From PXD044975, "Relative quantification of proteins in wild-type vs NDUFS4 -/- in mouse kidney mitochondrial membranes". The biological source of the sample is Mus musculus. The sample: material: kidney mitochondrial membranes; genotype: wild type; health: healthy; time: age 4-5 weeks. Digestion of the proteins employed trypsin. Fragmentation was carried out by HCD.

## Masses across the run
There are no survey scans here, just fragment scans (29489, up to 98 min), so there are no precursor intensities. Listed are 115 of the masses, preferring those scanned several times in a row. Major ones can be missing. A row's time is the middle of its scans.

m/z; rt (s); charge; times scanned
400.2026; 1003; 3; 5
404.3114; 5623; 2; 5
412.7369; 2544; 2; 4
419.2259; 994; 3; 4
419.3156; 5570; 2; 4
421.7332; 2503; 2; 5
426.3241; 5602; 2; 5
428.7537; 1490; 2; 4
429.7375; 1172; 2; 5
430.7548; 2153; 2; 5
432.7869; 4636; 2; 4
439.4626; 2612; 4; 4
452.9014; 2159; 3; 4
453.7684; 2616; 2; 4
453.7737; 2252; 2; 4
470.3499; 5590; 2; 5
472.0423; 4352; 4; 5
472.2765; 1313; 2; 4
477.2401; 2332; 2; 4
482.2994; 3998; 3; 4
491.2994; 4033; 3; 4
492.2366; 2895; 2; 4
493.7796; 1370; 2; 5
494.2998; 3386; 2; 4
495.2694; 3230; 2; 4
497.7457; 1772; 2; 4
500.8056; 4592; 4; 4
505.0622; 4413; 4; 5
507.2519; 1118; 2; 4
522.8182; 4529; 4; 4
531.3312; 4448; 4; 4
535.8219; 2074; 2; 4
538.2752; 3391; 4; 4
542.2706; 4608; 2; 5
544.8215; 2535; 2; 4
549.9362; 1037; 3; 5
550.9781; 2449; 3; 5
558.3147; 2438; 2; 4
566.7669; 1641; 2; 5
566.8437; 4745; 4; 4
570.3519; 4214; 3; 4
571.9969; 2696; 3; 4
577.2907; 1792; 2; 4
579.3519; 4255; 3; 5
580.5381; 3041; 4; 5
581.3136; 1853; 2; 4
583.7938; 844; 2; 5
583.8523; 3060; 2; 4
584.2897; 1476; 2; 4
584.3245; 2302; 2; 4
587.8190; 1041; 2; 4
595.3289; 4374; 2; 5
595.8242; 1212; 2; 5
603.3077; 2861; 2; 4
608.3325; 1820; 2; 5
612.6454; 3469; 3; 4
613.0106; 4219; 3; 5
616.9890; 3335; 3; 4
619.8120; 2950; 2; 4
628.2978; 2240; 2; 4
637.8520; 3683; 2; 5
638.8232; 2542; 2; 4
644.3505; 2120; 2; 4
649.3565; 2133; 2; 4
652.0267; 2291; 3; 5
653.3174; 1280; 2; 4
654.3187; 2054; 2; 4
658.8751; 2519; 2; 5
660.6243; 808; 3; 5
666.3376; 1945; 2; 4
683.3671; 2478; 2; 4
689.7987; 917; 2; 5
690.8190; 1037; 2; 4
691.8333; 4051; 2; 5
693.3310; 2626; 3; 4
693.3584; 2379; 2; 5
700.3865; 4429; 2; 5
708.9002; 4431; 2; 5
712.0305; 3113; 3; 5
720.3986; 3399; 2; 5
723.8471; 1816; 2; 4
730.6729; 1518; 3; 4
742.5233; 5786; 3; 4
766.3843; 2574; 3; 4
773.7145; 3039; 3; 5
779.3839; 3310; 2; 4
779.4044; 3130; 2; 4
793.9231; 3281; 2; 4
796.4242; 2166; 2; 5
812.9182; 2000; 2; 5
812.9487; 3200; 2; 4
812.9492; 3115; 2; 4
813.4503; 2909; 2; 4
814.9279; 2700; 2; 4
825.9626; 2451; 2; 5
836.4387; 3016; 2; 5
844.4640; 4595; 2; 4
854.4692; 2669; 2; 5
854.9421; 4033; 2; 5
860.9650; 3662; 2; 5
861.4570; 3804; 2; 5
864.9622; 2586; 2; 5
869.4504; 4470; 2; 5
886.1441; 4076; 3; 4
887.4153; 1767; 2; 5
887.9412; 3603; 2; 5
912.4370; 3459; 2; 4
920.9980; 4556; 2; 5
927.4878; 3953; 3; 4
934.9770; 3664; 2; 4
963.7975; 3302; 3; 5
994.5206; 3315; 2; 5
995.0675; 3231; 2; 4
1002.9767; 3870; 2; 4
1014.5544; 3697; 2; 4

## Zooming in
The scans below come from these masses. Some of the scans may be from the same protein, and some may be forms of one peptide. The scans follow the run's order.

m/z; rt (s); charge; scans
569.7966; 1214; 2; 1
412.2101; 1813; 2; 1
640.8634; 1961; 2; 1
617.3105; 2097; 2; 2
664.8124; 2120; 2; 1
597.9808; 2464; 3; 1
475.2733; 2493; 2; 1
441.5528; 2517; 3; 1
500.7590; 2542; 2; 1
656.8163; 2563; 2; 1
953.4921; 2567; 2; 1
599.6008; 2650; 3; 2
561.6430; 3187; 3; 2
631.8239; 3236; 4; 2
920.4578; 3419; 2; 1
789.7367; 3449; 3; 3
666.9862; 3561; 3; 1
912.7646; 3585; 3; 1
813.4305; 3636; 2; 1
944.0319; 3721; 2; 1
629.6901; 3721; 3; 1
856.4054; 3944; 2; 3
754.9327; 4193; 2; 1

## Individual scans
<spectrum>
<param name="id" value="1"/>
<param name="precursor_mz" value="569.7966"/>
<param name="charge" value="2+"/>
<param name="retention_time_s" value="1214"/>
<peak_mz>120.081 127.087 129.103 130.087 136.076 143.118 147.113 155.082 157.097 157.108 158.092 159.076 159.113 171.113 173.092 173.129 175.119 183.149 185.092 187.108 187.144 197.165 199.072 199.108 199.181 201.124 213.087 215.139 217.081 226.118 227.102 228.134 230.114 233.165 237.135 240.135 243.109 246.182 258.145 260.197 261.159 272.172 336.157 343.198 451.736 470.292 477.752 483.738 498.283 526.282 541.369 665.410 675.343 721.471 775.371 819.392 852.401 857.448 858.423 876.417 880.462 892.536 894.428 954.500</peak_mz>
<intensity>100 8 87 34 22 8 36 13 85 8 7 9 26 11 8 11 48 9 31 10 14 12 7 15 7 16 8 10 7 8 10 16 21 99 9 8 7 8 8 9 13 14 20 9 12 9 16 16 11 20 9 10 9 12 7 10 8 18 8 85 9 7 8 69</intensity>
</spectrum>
Matched peaks:
157.097  a2
954.500  y9
175.119  y1
185.092  b2
526.282  y10^2+
857.448  y8
477.752  y9^2+
272.172  y2
157.108  y1-18
158.092  y1-17
Best candidate: SPPGSENVVPR
Certainty: 0.99
Source protein: Peroxisomal membrane protein PEX14 (Pex14, Q9R0A0)

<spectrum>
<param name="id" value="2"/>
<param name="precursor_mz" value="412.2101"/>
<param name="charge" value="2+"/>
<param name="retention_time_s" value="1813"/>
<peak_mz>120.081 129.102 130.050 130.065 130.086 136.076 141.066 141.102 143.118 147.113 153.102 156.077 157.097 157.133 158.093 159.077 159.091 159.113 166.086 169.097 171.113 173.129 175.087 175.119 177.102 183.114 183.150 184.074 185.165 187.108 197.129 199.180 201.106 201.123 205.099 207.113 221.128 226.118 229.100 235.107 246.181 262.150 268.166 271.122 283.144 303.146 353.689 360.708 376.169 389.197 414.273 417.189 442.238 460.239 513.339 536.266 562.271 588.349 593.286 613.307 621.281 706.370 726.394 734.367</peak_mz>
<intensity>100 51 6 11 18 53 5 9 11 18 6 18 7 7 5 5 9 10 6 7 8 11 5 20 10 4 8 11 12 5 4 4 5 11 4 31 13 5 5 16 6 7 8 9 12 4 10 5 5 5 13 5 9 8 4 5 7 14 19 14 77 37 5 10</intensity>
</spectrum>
Matched peaks:
120.081  immonium F
621.281  b5
706.370  a6
593.286  a5
734.367  b6
271.122  b2-17
417.189  b3
536.266  y5
389.197  a3
Best candidate: MREFGIA
Certainty: 0.90
Source protein: Peroxisomal acyl-coenzyme A oxidase 1 (Acox1, Q9R0H0)

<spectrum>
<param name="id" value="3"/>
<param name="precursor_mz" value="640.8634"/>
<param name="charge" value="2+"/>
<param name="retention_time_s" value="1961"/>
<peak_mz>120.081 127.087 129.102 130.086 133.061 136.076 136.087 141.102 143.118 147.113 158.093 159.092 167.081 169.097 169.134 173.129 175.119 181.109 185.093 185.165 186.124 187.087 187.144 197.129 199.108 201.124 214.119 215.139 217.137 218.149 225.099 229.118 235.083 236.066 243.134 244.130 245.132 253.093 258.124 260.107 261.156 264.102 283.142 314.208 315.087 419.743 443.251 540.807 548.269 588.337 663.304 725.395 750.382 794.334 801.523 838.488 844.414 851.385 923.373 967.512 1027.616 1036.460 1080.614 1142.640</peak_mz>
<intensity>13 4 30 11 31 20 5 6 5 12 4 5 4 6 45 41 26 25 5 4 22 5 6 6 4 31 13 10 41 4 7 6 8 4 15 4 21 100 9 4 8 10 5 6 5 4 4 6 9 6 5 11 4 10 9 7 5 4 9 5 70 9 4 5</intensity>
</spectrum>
Matched peaks:
173.129  a2
201.124  b2
129.102  y1-18
147.113  y1
725.395  y6
130.086  y1-17
838.488  y7
314.208  b3
540.807  y9^2+
588.337  y5
967.512  y8
443.251  b4
1080.614  y9
218.149  y2
419.743  y7^2+
Best candidate: SLLEIHEQLAK
Certainty: 0.99
Source protein: Solute carrier family 12 member 1 (Slc12a1, P55014)

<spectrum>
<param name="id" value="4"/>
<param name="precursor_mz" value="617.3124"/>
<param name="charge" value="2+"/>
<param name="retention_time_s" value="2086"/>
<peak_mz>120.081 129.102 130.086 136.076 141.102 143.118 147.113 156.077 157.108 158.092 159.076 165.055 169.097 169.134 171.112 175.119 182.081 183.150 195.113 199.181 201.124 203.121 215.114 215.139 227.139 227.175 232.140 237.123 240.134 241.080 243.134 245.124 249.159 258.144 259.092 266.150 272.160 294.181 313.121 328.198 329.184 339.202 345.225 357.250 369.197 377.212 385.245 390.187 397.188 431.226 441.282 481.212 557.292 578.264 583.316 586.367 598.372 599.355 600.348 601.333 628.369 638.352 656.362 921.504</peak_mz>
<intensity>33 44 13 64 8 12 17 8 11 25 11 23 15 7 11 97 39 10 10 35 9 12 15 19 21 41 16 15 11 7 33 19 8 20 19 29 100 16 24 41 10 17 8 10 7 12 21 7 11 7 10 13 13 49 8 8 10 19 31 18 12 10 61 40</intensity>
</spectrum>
Matched peaks:
136.076  immonium Y
656.362  b6
578.264  y5
921.504  b9
182.081  y1
266.150  int PPA
313.121  y2
294.181  int VPP
557.292  b5
481.212  y4
377.212  b7^2+
628.369  a6
397.188  int PPAM
329.184  b3
638.352  b6-18
Best candidate: KAEEVVPPAMY
Certainty: 0.98
Source protein: MICOS complex subunit MIC13 (Micos13, Q8R404)

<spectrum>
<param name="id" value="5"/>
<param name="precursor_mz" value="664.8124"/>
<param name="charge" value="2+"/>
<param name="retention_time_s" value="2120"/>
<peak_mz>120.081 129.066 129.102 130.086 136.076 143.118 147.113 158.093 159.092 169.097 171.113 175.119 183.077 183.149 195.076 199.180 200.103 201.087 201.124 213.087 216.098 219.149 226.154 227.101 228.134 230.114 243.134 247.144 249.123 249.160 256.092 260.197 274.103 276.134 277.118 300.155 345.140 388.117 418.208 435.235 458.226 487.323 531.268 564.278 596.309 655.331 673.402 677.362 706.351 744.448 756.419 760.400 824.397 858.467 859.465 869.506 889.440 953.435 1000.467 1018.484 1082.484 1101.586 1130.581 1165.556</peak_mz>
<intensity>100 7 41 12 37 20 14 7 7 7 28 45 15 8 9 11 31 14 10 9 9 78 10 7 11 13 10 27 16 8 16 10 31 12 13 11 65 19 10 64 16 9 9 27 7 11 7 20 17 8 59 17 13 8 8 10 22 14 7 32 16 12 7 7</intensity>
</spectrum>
Matched peaks:
120.081  immonium F
219.149  a2
435.235  y3
175.119  y1
136.076  immonium Y
1018.484  y8-64
247.144  b2
564.278  y4
889.440  y7-64
677.362  y5
760.400  y6-64
1082.484  y8
953.435  y7
824.397  y6
418.208  y3-17
1165.556  y9-64
158.093  y1-17
Best candidate: VFEEM[Oxidation]IEPYR
Certainty: 0.99
Source protein: Solute carrier family 12 member 1 (Slc12a1, P55014)

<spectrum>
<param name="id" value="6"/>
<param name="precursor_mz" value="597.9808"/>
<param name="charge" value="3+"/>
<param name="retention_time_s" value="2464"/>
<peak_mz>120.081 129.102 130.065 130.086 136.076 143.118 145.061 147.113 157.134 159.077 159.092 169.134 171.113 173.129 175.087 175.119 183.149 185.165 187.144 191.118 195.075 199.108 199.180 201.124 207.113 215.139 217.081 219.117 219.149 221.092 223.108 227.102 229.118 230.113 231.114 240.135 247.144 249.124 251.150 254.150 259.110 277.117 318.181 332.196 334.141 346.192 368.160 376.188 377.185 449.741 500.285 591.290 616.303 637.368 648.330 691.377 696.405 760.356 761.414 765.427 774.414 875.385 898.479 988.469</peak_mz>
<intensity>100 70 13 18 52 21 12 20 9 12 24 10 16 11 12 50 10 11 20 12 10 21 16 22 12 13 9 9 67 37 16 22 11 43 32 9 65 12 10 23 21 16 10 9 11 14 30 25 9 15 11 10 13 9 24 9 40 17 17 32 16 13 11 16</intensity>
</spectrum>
Matched peaks:
175.119  y1
227.102  b2
199.108  a2
760.356  y7
774.414  y14-18^2+
988.469  y9
346.192  b6^2+
875.385  y8
616.303  y5
691.377  b6
Best candidate: PELITHILDGSPENTR
Certainty: 0.85
Not ruled out: other - 0.15
Source protein: Peroxisomal acyl-coenzyme A oxidase 1 (Acox1, Q9R0H0)

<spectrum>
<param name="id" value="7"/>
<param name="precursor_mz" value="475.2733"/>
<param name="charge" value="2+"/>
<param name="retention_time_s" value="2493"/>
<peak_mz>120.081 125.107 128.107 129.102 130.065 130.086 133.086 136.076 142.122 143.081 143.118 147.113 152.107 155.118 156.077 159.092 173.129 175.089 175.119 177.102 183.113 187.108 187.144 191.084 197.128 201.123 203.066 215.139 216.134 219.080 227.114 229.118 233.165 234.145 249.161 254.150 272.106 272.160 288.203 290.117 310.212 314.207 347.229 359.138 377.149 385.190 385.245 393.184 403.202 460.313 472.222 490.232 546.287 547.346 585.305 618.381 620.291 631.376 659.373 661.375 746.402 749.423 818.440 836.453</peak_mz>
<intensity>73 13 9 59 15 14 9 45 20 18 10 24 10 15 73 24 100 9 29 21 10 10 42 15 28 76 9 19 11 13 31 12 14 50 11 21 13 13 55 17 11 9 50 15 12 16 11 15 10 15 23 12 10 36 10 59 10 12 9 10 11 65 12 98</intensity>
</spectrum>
Matched peaks:
173.129  a2
836.453  y8
201.123  b2
749.423  y7
618.381  y6
129.102  y1-18
347.229  y3
234.145  y2
547.346  y5
147.113  y1
472.222  b5-18
254.150  int ASL-18
290.117  int SMA
385.190  b4-18
460.313  y4
191.084  int SM-28
130.086  y1-17
272.106  int SMA-18
272.160  int ASL
219.080  int SM
818.440  y8-18
377.149  int SMAS
490.232  b5
385.245  int ASLL
216.134  y2-18
403.202  b4
183.113  b2-18
585.305  b6-18
314.207  int SLL
Best candidate: ISMASLLSK
Certainty: 0.99
Source protein: Solute carrier family 12 member 1 (Slc12a1, P55014)

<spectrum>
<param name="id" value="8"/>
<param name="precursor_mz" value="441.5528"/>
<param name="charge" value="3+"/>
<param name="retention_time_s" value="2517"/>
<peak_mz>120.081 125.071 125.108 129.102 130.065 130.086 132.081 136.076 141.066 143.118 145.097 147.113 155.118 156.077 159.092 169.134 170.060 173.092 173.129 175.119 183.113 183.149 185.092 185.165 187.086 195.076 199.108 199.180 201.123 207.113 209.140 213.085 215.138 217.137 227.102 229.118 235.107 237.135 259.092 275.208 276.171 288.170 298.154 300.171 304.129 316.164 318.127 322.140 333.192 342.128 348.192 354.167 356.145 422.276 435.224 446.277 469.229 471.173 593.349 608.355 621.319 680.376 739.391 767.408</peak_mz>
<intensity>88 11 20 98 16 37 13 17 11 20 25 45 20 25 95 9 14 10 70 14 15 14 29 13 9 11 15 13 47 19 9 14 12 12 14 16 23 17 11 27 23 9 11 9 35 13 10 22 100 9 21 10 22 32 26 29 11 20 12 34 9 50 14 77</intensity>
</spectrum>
Matched peaks:
129.102  y1-18
159.092  immonium W
120.081  immonium F
147.113  y1
130.086  y1-17
608.355  y4
422.276  y3
185.092  a2
275.208  y2
356.145  int PEE
471.173  b4
739.391  y5
213.085  b2
195.076  b2-18
469.229  int PEEI
342.128  b3
Best candidate: DPEEIMWFKK
Certainty: 0.99
Source protein: Peroxisomal acyl-coenzyme A oxidase 1 (Acox1, Q9R0H0)

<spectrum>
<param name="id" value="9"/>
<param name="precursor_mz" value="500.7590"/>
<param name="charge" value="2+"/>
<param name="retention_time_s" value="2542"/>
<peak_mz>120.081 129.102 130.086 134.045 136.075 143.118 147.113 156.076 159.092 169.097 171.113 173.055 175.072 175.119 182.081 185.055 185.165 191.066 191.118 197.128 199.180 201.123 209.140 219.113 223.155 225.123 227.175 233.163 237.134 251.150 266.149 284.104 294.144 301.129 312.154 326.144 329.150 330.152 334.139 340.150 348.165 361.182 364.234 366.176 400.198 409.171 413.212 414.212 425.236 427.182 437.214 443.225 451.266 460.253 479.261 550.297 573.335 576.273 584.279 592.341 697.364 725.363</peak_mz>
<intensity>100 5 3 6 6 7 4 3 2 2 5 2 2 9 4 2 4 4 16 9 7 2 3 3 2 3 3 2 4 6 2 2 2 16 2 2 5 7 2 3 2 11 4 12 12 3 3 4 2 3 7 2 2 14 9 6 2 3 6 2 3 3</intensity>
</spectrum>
Matched peaks:
120.081  immonium F
191.118  a2
366.176  int DIH
479.261  int DIHI
437.214  int ADIH
134.045  y1
584.279  b5
191.066  y2
364.234  int IHI
219.113  b2
697.364  b6
425.236  b8-18^2+
173.055  y2-18
334.139  b3
Best candidate: FADIHIIGD
Certainty: 0.70
Not ruled out: other - 0.30
Source protein: Solute carrier family 12 member 1 (Slc12a1, P55014), if the peptide is right

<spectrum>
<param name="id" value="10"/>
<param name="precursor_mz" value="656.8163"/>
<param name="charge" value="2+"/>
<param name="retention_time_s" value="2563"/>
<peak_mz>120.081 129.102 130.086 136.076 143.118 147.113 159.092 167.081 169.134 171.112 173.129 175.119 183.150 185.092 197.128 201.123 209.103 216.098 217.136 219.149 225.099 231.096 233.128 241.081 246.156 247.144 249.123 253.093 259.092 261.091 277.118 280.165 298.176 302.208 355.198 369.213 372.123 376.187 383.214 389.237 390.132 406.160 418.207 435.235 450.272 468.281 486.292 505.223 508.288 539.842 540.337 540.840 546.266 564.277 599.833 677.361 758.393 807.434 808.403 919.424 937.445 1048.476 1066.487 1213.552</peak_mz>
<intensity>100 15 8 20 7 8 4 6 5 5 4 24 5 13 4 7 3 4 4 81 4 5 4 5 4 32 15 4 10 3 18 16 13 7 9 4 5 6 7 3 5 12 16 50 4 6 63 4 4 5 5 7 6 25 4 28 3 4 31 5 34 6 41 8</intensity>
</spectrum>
Compared with scan 5, the neutral mass is about 15.99 Da lighter. Recurring here: that scan's b2, y1, y3, y4 and y5. Shifted by that mass: that scan's y6 to 808.403, y7 to 937.445, y8 to 1066.487.
Matched peaks:
120.081  immonium F
219.149  a2
435.235  y3
1066.487  y8
937.445  y7
247.144  b2
808.403  y6
677.361  y5
564.277  y4
175.119  y1
136.076  immonium Y
277.118  int FE
418.207  y3-17
249.123  int FE-28
406.160  int FEE
259.092  int EE
1213.552  y9
376.187  b3
1048.476  y8-18
546.266  y4-18
372.123  int EEM-18
390.132  int EEM
241.081  int EE-18
231.096  int EE-28
261.091  int EM
Best candidate: VFEEMIEPYR
Certainty: 0.99
Source protein: Solute carrier family 12 member 1 (Slc12a1, P55014)

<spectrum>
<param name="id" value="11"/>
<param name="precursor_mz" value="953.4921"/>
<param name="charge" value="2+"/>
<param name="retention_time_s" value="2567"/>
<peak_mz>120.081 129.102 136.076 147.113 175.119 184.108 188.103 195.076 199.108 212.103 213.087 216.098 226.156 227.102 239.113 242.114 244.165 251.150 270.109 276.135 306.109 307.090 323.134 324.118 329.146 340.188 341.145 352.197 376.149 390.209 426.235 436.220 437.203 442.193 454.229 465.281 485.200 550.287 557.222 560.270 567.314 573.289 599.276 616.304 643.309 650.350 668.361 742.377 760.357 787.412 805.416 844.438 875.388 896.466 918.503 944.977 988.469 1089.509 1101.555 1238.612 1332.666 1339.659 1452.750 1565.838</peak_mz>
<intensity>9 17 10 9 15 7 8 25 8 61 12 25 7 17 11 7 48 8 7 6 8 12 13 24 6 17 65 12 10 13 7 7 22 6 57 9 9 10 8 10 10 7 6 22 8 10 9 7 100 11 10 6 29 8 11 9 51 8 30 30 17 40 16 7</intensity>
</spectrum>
Compared with scan 6, this peptide measures about 114.05 Da heavier. Shared peaks include scan 6's y1, y5, y7, y8 and y9. Shifted by that mass: scan 6's b2 to 341.145 (b3 here), b6 to 805.416 (b7 here).
Matched peaks:
760.357  y7
341.145  b3
212.103  b2
454.229  b4
988.469  y9
1339.659  y12
1238.612  y11
1101.555  y10
875.388  y8
216.098  int NT
195.076  b2-17
324.118  b3-17
437.203  b4-17
616.304  y5
340.188  int PEL
227.102  int PE
1452.750  y13
175.119  y1
323.134  b3-18
390.209  y3
352.197  int ITH
787.412  b7-18
239.113  int TH
918.503  b8
550.287  b5-17
650.350  b6-18
805.416  b7
567.314  b5
944.977  p-17^2+
668.361  b6
465.281  int LITH
199.108  int PE-28
251.150  int HI
896.466  y16^2+
188.103  int NT-28
242.114  int GSP
184.108  a2
426.235  a4
1565.838  y14
436.220  b4-18
442.193  int PENT
599.276  y5-17
Best candidate: NPELITHILDGSPENTR
Certainty: 0.90
Source protein: Peroxisomal acyl-coenzyme A oxidase 1 (Acox1, Q9R0H0)

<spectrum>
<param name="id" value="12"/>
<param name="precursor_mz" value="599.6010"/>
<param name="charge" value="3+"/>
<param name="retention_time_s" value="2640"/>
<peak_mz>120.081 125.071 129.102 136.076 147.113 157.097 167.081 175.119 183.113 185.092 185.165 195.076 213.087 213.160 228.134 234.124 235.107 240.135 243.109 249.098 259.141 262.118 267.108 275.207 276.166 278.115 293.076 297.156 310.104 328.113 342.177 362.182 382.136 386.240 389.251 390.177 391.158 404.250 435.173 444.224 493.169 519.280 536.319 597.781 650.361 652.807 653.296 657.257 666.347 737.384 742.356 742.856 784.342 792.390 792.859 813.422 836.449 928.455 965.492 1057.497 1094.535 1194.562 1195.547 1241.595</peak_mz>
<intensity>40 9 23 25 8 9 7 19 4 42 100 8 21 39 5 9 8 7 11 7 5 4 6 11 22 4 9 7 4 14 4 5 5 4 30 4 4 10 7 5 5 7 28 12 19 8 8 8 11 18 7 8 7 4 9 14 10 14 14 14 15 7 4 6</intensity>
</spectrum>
Matched peaks:
185.092  a2
120.081  immonium F
389.251  y3
536.319  y4
136.076  immonium Y
276.166  y2
213.087  b2
650.361  y5
175.119  y1
1057.497  y8
328.113  b3
813.422  y6
928.455  y7
597.781  y9^2+
792.859  y12^2+
234.124  int NF-28
195.076  b2-18
652.807  y10-18^2+
653.296  y10-17^2+
435.173  b7^2+
784.342  y12-17^2+
249.098  int HE-18
1194.562  y9
267.108  int HE
382.136  int HED
259.141  y2-17
391.158  int DFQ
310.104  b3-18
262.118  int NF
278.115  int YN
Best candidate: DPDFQHEDYNFLTR
Certainty: 0.99
Source protein: Peroxisomal acyl-coenzyme A oxidase 1 (Acox1, Q9R0H0)

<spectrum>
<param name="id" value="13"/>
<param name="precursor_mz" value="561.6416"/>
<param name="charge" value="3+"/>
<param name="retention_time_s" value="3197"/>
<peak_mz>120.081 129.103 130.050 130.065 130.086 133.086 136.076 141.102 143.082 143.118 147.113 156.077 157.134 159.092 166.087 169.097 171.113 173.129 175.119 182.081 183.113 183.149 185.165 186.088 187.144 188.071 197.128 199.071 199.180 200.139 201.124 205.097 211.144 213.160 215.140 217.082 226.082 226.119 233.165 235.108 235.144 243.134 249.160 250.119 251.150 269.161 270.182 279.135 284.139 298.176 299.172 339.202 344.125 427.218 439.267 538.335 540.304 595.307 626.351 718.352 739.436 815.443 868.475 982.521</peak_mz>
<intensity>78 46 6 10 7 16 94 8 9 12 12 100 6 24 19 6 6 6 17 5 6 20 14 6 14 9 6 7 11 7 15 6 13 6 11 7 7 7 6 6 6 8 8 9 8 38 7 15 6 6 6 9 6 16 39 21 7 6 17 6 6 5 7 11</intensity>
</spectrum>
Matched peaks:
156.077  y1
136.076  immonium Y
439.267  y4
269.161  y2
538.335  y5
626.351  b6
427.218  int PLSE
982.521  b9
251.150  y2-18
249.160  b5^2+
270.182  int VGI
868.475  b8
540.304  int PLSEL
200.139  b2
739.436  b7
298.176  int PLS
183.113  b2-17
197.128  b4-17^2+
815.443  y7
Best candidate: KAPLSELENYVGIIH
Certainty: 0.99
Source protein: Solute carrier family 12 member 1 (Slc12a1, P55014)

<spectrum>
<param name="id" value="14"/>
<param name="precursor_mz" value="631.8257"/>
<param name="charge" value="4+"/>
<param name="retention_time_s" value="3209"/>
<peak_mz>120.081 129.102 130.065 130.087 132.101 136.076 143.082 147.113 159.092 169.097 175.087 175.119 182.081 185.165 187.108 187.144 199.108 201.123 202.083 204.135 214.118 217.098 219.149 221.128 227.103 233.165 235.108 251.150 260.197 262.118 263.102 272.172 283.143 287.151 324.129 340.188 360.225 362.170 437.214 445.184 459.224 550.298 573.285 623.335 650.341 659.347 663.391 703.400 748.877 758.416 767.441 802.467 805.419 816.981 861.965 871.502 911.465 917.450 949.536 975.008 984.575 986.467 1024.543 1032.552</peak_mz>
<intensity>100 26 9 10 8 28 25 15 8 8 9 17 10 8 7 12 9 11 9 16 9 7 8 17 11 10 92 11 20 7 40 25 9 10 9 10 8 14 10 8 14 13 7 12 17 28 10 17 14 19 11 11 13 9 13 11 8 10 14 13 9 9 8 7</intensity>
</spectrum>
Matched peaks:
120.081  immonium F
143.082  b2
175.119  y1
650.341  y17^3+
459.224  y8^2+
748.877  y13^2+
805.419  y14^2+
975.008  y17^2+
861.965  y15^2+
917.450  y8
340.188  int PEL
214.118  b3
573.285  y10^2+
Best candidate: AAATFNPELITHILDGSPEN[Deamidated]TRR
Certainty: 0.80
Not ruled out: other - 0.20
Source protein: Peroxisomal acyl-coenzyme A oxidase 1 (Acox1, Q9R0H0), if the peptide is right

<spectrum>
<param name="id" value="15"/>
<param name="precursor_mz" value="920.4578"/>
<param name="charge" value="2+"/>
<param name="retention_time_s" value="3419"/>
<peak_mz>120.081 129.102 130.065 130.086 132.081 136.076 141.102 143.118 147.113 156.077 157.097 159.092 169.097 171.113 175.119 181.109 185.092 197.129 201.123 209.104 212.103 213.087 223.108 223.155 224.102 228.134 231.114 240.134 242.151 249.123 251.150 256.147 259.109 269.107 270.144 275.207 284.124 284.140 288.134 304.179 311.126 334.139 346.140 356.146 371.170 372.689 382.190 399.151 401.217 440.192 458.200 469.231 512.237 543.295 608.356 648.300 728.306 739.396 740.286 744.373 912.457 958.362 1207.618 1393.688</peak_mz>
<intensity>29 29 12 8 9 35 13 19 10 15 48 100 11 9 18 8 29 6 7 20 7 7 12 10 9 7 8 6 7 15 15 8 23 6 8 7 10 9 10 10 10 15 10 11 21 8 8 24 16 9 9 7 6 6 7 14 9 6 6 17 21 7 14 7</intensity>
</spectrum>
Against scan 8, the neutral mass is about 517.26 Da heavier. Recurring here: scan 8's y1, y2, y4 and y5.
Matched peaks:
159.092  immonium W
129.102  y1-18
120.081  immonium F
259.109  b2-18
334.139  b3
249.123  a2
1207.618  y9
356.146  int PEE
147.113  y1
284.124  int ADP
130.086  y1-17
242.151  int GIA
1393.688  y11
469.231  int PEEI
275.207  y2
608.356  y4
739.396  y5
Best candidate: EFGIADPEEIMWFKK
Certainty: 0.99
Source protein: Peroxisomal acyl-coenzyme A oxidase 1 (Acox1, Q9R0H0)

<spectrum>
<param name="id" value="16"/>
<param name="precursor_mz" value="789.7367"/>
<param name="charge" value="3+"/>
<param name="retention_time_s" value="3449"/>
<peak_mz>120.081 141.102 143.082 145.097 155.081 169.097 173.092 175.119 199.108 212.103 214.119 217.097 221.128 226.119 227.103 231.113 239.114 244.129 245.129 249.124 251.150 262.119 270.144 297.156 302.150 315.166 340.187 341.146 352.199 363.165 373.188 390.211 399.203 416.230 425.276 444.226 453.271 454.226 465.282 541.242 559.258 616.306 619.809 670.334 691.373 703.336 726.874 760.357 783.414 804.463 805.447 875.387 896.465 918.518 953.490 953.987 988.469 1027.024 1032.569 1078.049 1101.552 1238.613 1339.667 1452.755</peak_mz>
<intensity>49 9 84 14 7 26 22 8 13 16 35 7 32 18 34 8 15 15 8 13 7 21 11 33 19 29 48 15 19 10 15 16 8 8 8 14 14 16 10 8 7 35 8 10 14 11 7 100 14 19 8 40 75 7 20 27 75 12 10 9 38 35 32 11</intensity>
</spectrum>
Relative to scan 11, this peptide measures about 461.22 Da heavier. The peaks in common include scan 11's y7, y8, y9, y10, y11, y12, y13 and y16^2+.
Matched peaks:
760.357  y7
143.082  b2
896.465  y16^2+
988.469  y9
120.081  immonium F
340.187  int PEL
875.387  y8
1101.552  y10
214.119  b3
616.306  y5
1238.613  y11
227.103  int PE
297.156  b4-18
221.128  int TF-28
1339.667  y12
315.166  b4
953.987  y17^2+ M+1
173.092  int AT
262.119  int FN
953.490  y17^2+
352.199  int ITH
226.119  int AAT-18
390.211  y3
212.103  int NP
341.146  int NPE
373.188  y3-17
244.129  int AAT
239.114  int TH
444.226  b5-18
691.373  int PELITH
453.271  int PELI
145.097  int AT-28
783.414  y14^2+
199.108  int PE-28
249.124  int TF
1027.024  y18^2+
703.336  y6
1452.755  y13
465.282  int LITH
670.334  y12^2+
363.165  int TFN
231.113  int TF-18
619.809  y11^2+
175.119  y1
559.258  b6-17
726.874  y13^2+
251.150  int HI
155.081  int AT-18
Best candidate: AAATFNPELITHILDGSPENTR
Certainty: 0.99
Source protein: Peroxisomal acyl-coenzyme A oxidase 1 (Acox1, Q9R0H0)

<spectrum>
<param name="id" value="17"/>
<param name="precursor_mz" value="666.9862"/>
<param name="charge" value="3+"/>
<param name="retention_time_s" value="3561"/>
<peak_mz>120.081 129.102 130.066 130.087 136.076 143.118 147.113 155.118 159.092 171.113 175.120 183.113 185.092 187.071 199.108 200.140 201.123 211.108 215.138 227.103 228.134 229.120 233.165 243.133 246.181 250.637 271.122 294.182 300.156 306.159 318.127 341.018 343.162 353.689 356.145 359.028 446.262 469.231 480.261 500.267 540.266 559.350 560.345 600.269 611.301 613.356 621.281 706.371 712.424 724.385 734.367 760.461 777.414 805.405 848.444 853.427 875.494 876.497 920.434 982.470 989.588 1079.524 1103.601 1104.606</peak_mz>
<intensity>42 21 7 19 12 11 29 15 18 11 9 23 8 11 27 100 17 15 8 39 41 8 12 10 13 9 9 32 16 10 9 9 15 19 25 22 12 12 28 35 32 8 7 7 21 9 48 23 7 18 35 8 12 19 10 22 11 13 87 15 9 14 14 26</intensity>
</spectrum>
Matched peaks:
920.434  b8
621.281  b5
120.081  immonium F
734.367  b6
294.182  y2
540.266  y8^2+
147.113  y1
480.261  y3
356.145  int PEE
706.371  a6
853.427  y6
611.301  y4
129.102  y1-18
805.405  b7
130.087  y1-17
159.092  immonium W
724.385  y5
300.156  int IAD
982.470  y7
1079.524  y8
469.231  int PEEI
271.122  b2-17
600.269  int PEEIM
Best candidate: MREFGIADPEEIMWFK
Certainty: 0.99
Source protein: Peroxisomal acyl-coenzyme A oxidase 1 (Acox1, Q9R0H0)

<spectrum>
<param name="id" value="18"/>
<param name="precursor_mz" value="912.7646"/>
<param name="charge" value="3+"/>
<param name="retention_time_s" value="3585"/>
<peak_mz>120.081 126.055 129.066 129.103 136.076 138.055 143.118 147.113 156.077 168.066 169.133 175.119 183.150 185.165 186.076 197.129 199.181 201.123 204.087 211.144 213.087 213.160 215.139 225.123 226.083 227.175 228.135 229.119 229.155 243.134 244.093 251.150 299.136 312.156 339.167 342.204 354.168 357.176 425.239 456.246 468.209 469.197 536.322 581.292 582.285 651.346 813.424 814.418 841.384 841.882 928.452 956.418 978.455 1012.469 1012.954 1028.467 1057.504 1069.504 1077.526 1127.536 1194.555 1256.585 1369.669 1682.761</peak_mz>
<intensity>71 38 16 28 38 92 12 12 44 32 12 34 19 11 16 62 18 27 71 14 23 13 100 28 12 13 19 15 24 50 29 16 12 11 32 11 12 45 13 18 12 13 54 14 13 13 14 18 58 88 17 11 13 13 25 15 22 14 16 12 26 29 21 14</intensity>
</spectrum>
Relative to scan 12, the neutral mass is about 939.49 Da heavier. The peaks in common include that scan's y1, y4, y6, y7, y8 and y9.
Matched peaks:
215.139  a2
841.882  y13^2+ M+1
120.081  immonium F
841.384  y13^2+
536.322  y4
243.134  b2
357.176  int IEN
136.076  immonium Y
175.119  y1
339.167  int IEN-18
225.123  b2-18
1194.555  y9
1012.954  y16^2+
1057.504  y8
928.452  y7
813.424  y6
581.292  b5-18
1069.504  y17^2+
582.285  b5-17
469.197  b4-17
468.209  b4-18
354.168  b3-18
342.204  int ILN[Deamidated]
956.418  y15^2+
Best candidate: EIENLILN[Deamidated]DPDFQHEDYNFLTR
Certainty: 0.65
Not ruled out: EIENLILNDPDFQ[Deamidated]HEDYNFLTR - 0.30
Source protein: Peroxisomal acyl-coenzyme A oxidase 1 (Acox1, Q9R0H0)

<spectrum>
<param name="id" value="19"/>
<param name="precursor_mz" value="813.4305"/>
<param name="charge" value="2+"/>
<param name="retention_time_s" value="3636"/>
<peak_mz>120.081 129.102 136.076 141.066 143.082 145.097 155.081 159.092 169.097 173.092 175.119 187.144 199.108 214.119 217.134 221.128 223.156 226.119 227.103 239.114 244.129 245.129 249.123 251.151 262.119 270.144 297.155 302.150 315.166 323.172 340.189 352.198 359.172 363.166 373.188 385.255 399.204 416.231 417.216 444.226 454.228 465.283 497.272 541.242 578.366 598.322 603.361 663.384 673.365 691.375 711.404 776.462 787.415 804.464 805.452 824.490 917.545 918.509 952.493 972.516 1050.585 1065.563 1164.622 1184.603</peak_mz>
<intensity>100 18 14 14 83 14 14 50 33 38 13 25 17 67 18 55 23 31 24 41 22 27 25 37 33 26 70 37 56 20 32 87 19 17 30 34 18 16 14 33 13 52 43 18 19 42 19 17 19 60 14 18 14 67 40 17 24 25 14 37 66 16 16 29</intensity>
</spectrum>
Against scan 16, this peptide measures about 741.34 Da lighter. Shared peaks include scan 16's b2, b3 and b4. Shifted by that mass: that scan's y11 to 497.272 (y4 here), y12 to 598.322 (y5 here), y13 to 711.404 (y6 here).
Matched peaks:
120.081  immonium F
352.198  int ITH
143.082  b2
297.155  b4-18
214.119  b3
1050.585  y9
691.375  int PELITH
315.166  b4
465.283  int LITH
497.272  y4
598.322  y5
444.226  b5-18
340.189  int PEL
226.119  int AAT-18
244.129  int AAT
359.172  int FNP
824.490  y7
363.166  int TFN
1164.622  y10
711.404  y6
454.228  int NPEL
Best candidate: AAATFNPELITHILD
Certainty: 0.99
Source protein: Peroxisomal acyl-coenzyme A oxidase 1 (Acox1, Q9R0H0)

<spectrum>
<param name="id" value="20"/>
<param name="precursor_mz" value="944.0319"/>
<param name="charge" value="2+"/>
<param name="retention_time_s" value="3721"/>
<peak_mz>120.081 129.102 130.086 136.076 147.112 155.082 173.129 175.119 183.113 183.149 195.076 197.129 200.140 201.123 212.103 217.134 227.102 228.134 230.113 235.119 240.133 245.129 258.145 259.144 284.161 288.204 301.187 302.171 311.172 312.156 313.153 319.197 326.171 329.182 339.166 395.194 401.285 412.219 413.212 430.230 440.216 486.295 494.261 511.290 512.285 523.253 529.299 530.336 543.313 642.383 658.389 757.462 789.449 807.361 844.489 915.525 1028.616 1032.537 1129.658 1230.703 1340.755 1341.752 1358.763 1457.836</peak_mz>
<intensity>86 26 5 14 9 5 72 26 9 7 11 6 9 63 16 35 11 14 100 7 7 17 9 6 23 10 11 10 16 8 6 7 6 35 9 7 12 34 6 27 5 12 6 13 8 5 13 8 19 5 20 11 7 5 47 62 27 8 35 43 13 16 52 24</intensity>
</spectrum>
Matched peaks:
230.113  int TQ
173.129  a2
201.123  b2
915.525  y8
1358.763  y12
844.489  y7
1230.703  y11
329.182  int VTQ
1129.658  y10
412.219  b4-18
1028.616  y9
430.230  b4
175.119  y1
1457.836  y13
284.161  b3-18
658.389  y5
212.103  int TQ-18
311.172  int VTQ-18
1341.752  y12-18 M+1
228.134  int QV
511.290  b5-18
1340.755  y12-18
529.299  b5
401.285  y3
757.462  y6
302.171  b3
288.204  y2
258.145  int ASV
183.113  b2-18
200.140  int QV-28
240.133  int ASV-18
Best candidate: TVTQVQTTLASVQELLR
Certainty: 0.99
Source protein: Peroxisomal membrane protein PEX14 (Pex14, Q9R0A0)

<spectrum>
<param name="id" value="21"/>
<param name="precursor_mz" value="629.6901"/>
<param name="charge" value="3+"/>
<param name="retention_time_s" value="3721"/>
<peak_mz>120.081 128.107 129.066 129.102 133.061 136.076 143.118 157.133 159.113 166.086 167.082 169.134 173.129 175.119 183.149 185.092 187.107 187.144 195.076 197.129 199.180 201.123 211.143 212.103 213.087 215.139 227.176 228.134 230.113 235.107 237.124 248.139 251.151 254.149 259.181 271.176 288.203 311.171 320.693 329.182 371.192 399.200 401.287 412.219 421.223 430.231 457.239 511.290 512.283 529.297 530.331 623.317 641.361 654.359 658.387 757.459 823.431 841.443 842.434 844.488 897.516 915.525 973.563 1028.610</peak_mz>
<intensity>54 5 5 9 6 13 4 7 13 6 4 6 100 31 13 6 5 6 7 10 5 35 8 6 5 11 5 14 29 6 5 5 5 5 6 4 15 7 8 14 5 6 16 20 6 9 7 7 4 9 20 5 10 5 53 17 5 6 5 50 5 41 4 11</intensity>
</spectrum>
Same neutral mass as scan 20, at another charge and at about the same time. Shared peaks include that scan's y1, y2, y3, y5, y6, y7, y8 and y9.
Matched peaks:
173.129  a2
658.387  y5
844.488  y7
915.525  y8
201.123  b2
175.119  y1
230.113  int TQ
412.219  b4-18
530.331  y4
757.459  y6
401.287  y3
288.203  y2
228.134  int QV
329.182  int VTQ
159.113  int SV-28
215.139  int TL
1028.610  y9
197.129  int TL-18
641.361  y5-17
529.297  b5
430.231  b4
320.693  y5-18^2+
511.290  b5-18
311.171  int VTQ-18
457.239  int TQVQ
841.443  b8-18
187.144  int TL-28
212.103  int TQ-18
897.516  y8-18
187.107  int SV
371.192  int QEL
199.180  int LL-28
227.176  int LL
271.176  y2-17
Best candidate: TVTQVQTTLASVQELLR
Certainty: 0.98
Source protein: Peroxisomal membrane protein PEX14 (Pex14, Q9R0A0)

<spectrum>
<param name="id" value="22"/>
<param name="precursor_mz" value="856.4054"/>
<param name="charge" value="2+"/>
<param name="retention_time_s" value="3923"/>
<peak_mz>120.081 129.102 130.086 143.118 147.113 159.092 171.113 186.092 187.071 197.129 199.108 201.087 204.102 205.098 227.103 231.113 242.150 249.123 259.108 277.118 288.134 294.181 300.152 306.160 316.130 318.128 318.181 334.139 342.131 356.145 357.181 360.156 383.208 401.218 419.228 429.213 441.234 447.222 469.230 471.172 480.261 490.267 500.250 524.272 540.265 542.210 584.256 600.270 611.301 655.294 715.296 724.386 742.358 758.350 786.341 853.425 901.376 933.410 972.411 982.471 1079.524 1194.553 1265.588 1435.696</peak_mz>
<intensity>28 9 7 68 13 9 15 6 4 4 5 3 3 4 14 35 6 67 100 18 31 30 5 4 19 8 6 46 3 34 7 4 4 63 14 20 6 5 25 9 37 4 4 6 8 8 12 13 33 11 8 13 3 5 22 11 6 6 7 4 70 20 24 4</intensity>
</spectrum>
Compared with scan 15, this peptide measures about 128.10 Da lighter. Shared peaks include scan 15's b3 and y1. Moved by the same mass: scan 15's y4 to 480.261 (y3 here), y5 to 611.301 (y4 here), y9 to 1079.524 (y8 here), y11 to 1265.588 (y10 here).
Matched peaks:
259.108  b2-18
1079.524  y8
143.118  int GI-28
249.123  a2
334.139  b3
480.261  y3
356.145  int PEE
611.301  y4
294.181  y2
120.081  immonium F
469.230  int PEEI
1265.588  y10
1194.553  y9
429.213  b4-18
316.130  b3-18
277.118  b2
171.113  int GI
227.103  int PE
419.228  a4
600.270  int PEEIM
147.113  y1
724.386  y5
853.425  y6
159.092  immonium W
471.172  int DPEE
129.102  y1-18
318.128  int MW
540.265  y8^2+
130.086  y1-17
242.150  int GIA
318.181  int FGI
447.222  b4
199.108  int PE-28
205.098  int FG
1435.696  y12
982.471  y7
500.250  b5-18
187.071  int AD
342.131  int DPE
Best candidate: EFGIADPEEIMWFK
Certainty: 0.99
Source protein: Peroxisomal acyl-coenzyme A oxidase 1 (Acox1, Q9R0H0)

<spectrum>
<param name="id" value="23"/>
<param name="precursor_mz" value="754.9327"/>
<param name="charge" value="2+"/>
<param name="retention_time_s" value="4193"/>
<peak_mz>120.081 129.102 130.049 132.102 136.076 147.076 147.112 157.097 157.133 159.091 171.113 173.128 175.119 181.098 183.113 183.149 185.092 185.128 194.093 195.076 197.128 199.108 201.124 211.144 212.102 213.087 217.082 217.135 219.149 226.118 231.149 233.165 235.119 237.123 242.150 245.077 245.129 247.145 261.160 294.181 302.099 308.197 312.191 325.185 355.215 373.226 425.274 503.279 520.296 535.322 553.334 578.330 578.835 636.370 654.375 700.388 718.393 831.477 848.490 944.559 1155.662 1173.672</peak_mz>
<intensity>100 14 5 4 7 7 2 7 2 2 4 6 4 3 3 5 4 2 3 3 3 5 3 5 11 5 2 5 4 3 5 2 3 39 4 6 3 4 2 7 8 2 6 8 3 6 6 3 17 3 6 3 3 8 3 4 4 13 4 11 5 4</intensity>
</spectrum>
Matched peaks:
120.081  immonium F
237.123  y2
520.296  b4
831.477  b7
944.559  b8
294.181  int PTL-18
312.191  int PTL
425.274  int PTLL
173.128  int TV-28
553.334  int PTLLQ
373.226  b3
1155.662  b10-18
217.135  int ML-28
199.108  int PT
718.393  b6
1173.672  b10
219.149  int VF-28
700.388  b6-18
171.113  int PT-28
242.150  int LQ
247.145  int VF
201.124  int TV
245.129  int ML
181.098  int PT-18
355.215  b3-18
578.835  b10-18^2+ M+1
578.330  b10-18^2+
183.113  int TV-18
233.165  int LF-28
261.160  int LF
Best candidate: KMLFPTLLQTVFA
Certainty: 0.99
Source protein: Transmembrane protein 126A (Tmem126a, Q9D8Y1)

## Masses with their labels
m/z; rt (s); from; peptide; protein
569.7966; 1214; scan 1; SPPGSENVVPR; Pex14
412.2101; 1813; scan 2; MREFGIA; Acox1
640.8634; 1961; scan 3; SLLEIHEQLAK; Slc12a1
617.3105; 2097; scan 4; KAEEVVPPAMY; Micos13
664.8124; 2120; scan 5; VFEEM[Oxidation]IEPYR; Slc12a1
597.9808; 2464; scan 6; PELITHILDGSPENTR; Acox1
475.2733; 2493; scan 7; ISMASLLSK; Slc12a1
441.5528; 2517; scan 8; DPEEIMWFKK; Acox1
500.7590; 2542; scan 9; FADIHIIGD (uncertain); Slc12a1, if the peptide is right
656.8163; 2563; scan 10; VFEEMIEPYR; Slc12a1
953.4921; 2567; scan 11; NPELITHILDGSPENTR; Acox1
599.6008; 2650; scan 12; DPDFQHEDYNFLTR; Acox1
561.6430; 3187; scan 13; KAPLSELENYVGIIH; Slc12a1
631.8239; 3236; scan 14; AAATFNPELITHILDGSPEN[Deamidated]TRR (uncertain); Acox1, if the peptide is right
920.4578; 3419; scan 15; EFGIADPEEIMWFKK; Acox1
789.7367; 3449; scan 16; AAATFNPELITHILDGSPENTR; Acox1
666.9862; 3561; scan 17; MREFGIADPEEIMWFK; Acox1
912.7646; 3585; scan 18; EIENLILN[Deamidated]DPDFQHEDYNFLTR (site uncertain); Acox1
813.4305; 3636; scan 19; AAATFNPELITHILD; Acox1
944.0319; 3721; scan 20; TVTQVQTTLASVQELLR; Pex14
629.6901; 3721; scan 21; TVTQVQTTLASVQELLR; Pex14
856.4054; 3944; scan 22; EFGIADPEEIMWFK; Acox1
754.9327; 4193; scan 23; KMLFPTLLQTVFA; Tmem126a

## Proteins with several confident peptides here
- Scans 1, 20 and 21: 2 peptides of Peroxisomal membrane protein PEX14 (Pex14, Q9R0A0). These scans cover residues 15-25 and 162-178 of its 376 residues.
- Scans 2, 6, 8, 11, 12, 15, 16, 17, 18, 19 and 22: 11 peptides of Peroxisomal acyl-coenzyme A oxidase 1 (Acox1, Q9R0H0). These scans cover residues 10-31, 35-56 and 74-90 of its 661 residues. Scan 14 may belong here too.
- Scans 3, 5, 7, 10 and 13: 4 peptides of Solute carrier family 12 member 1 (Slc12a1, P55014). These scans cover residues 126-136, 783-797, 953-961 and 986-995 of its 1095 residues. Scan 9 may belong here too.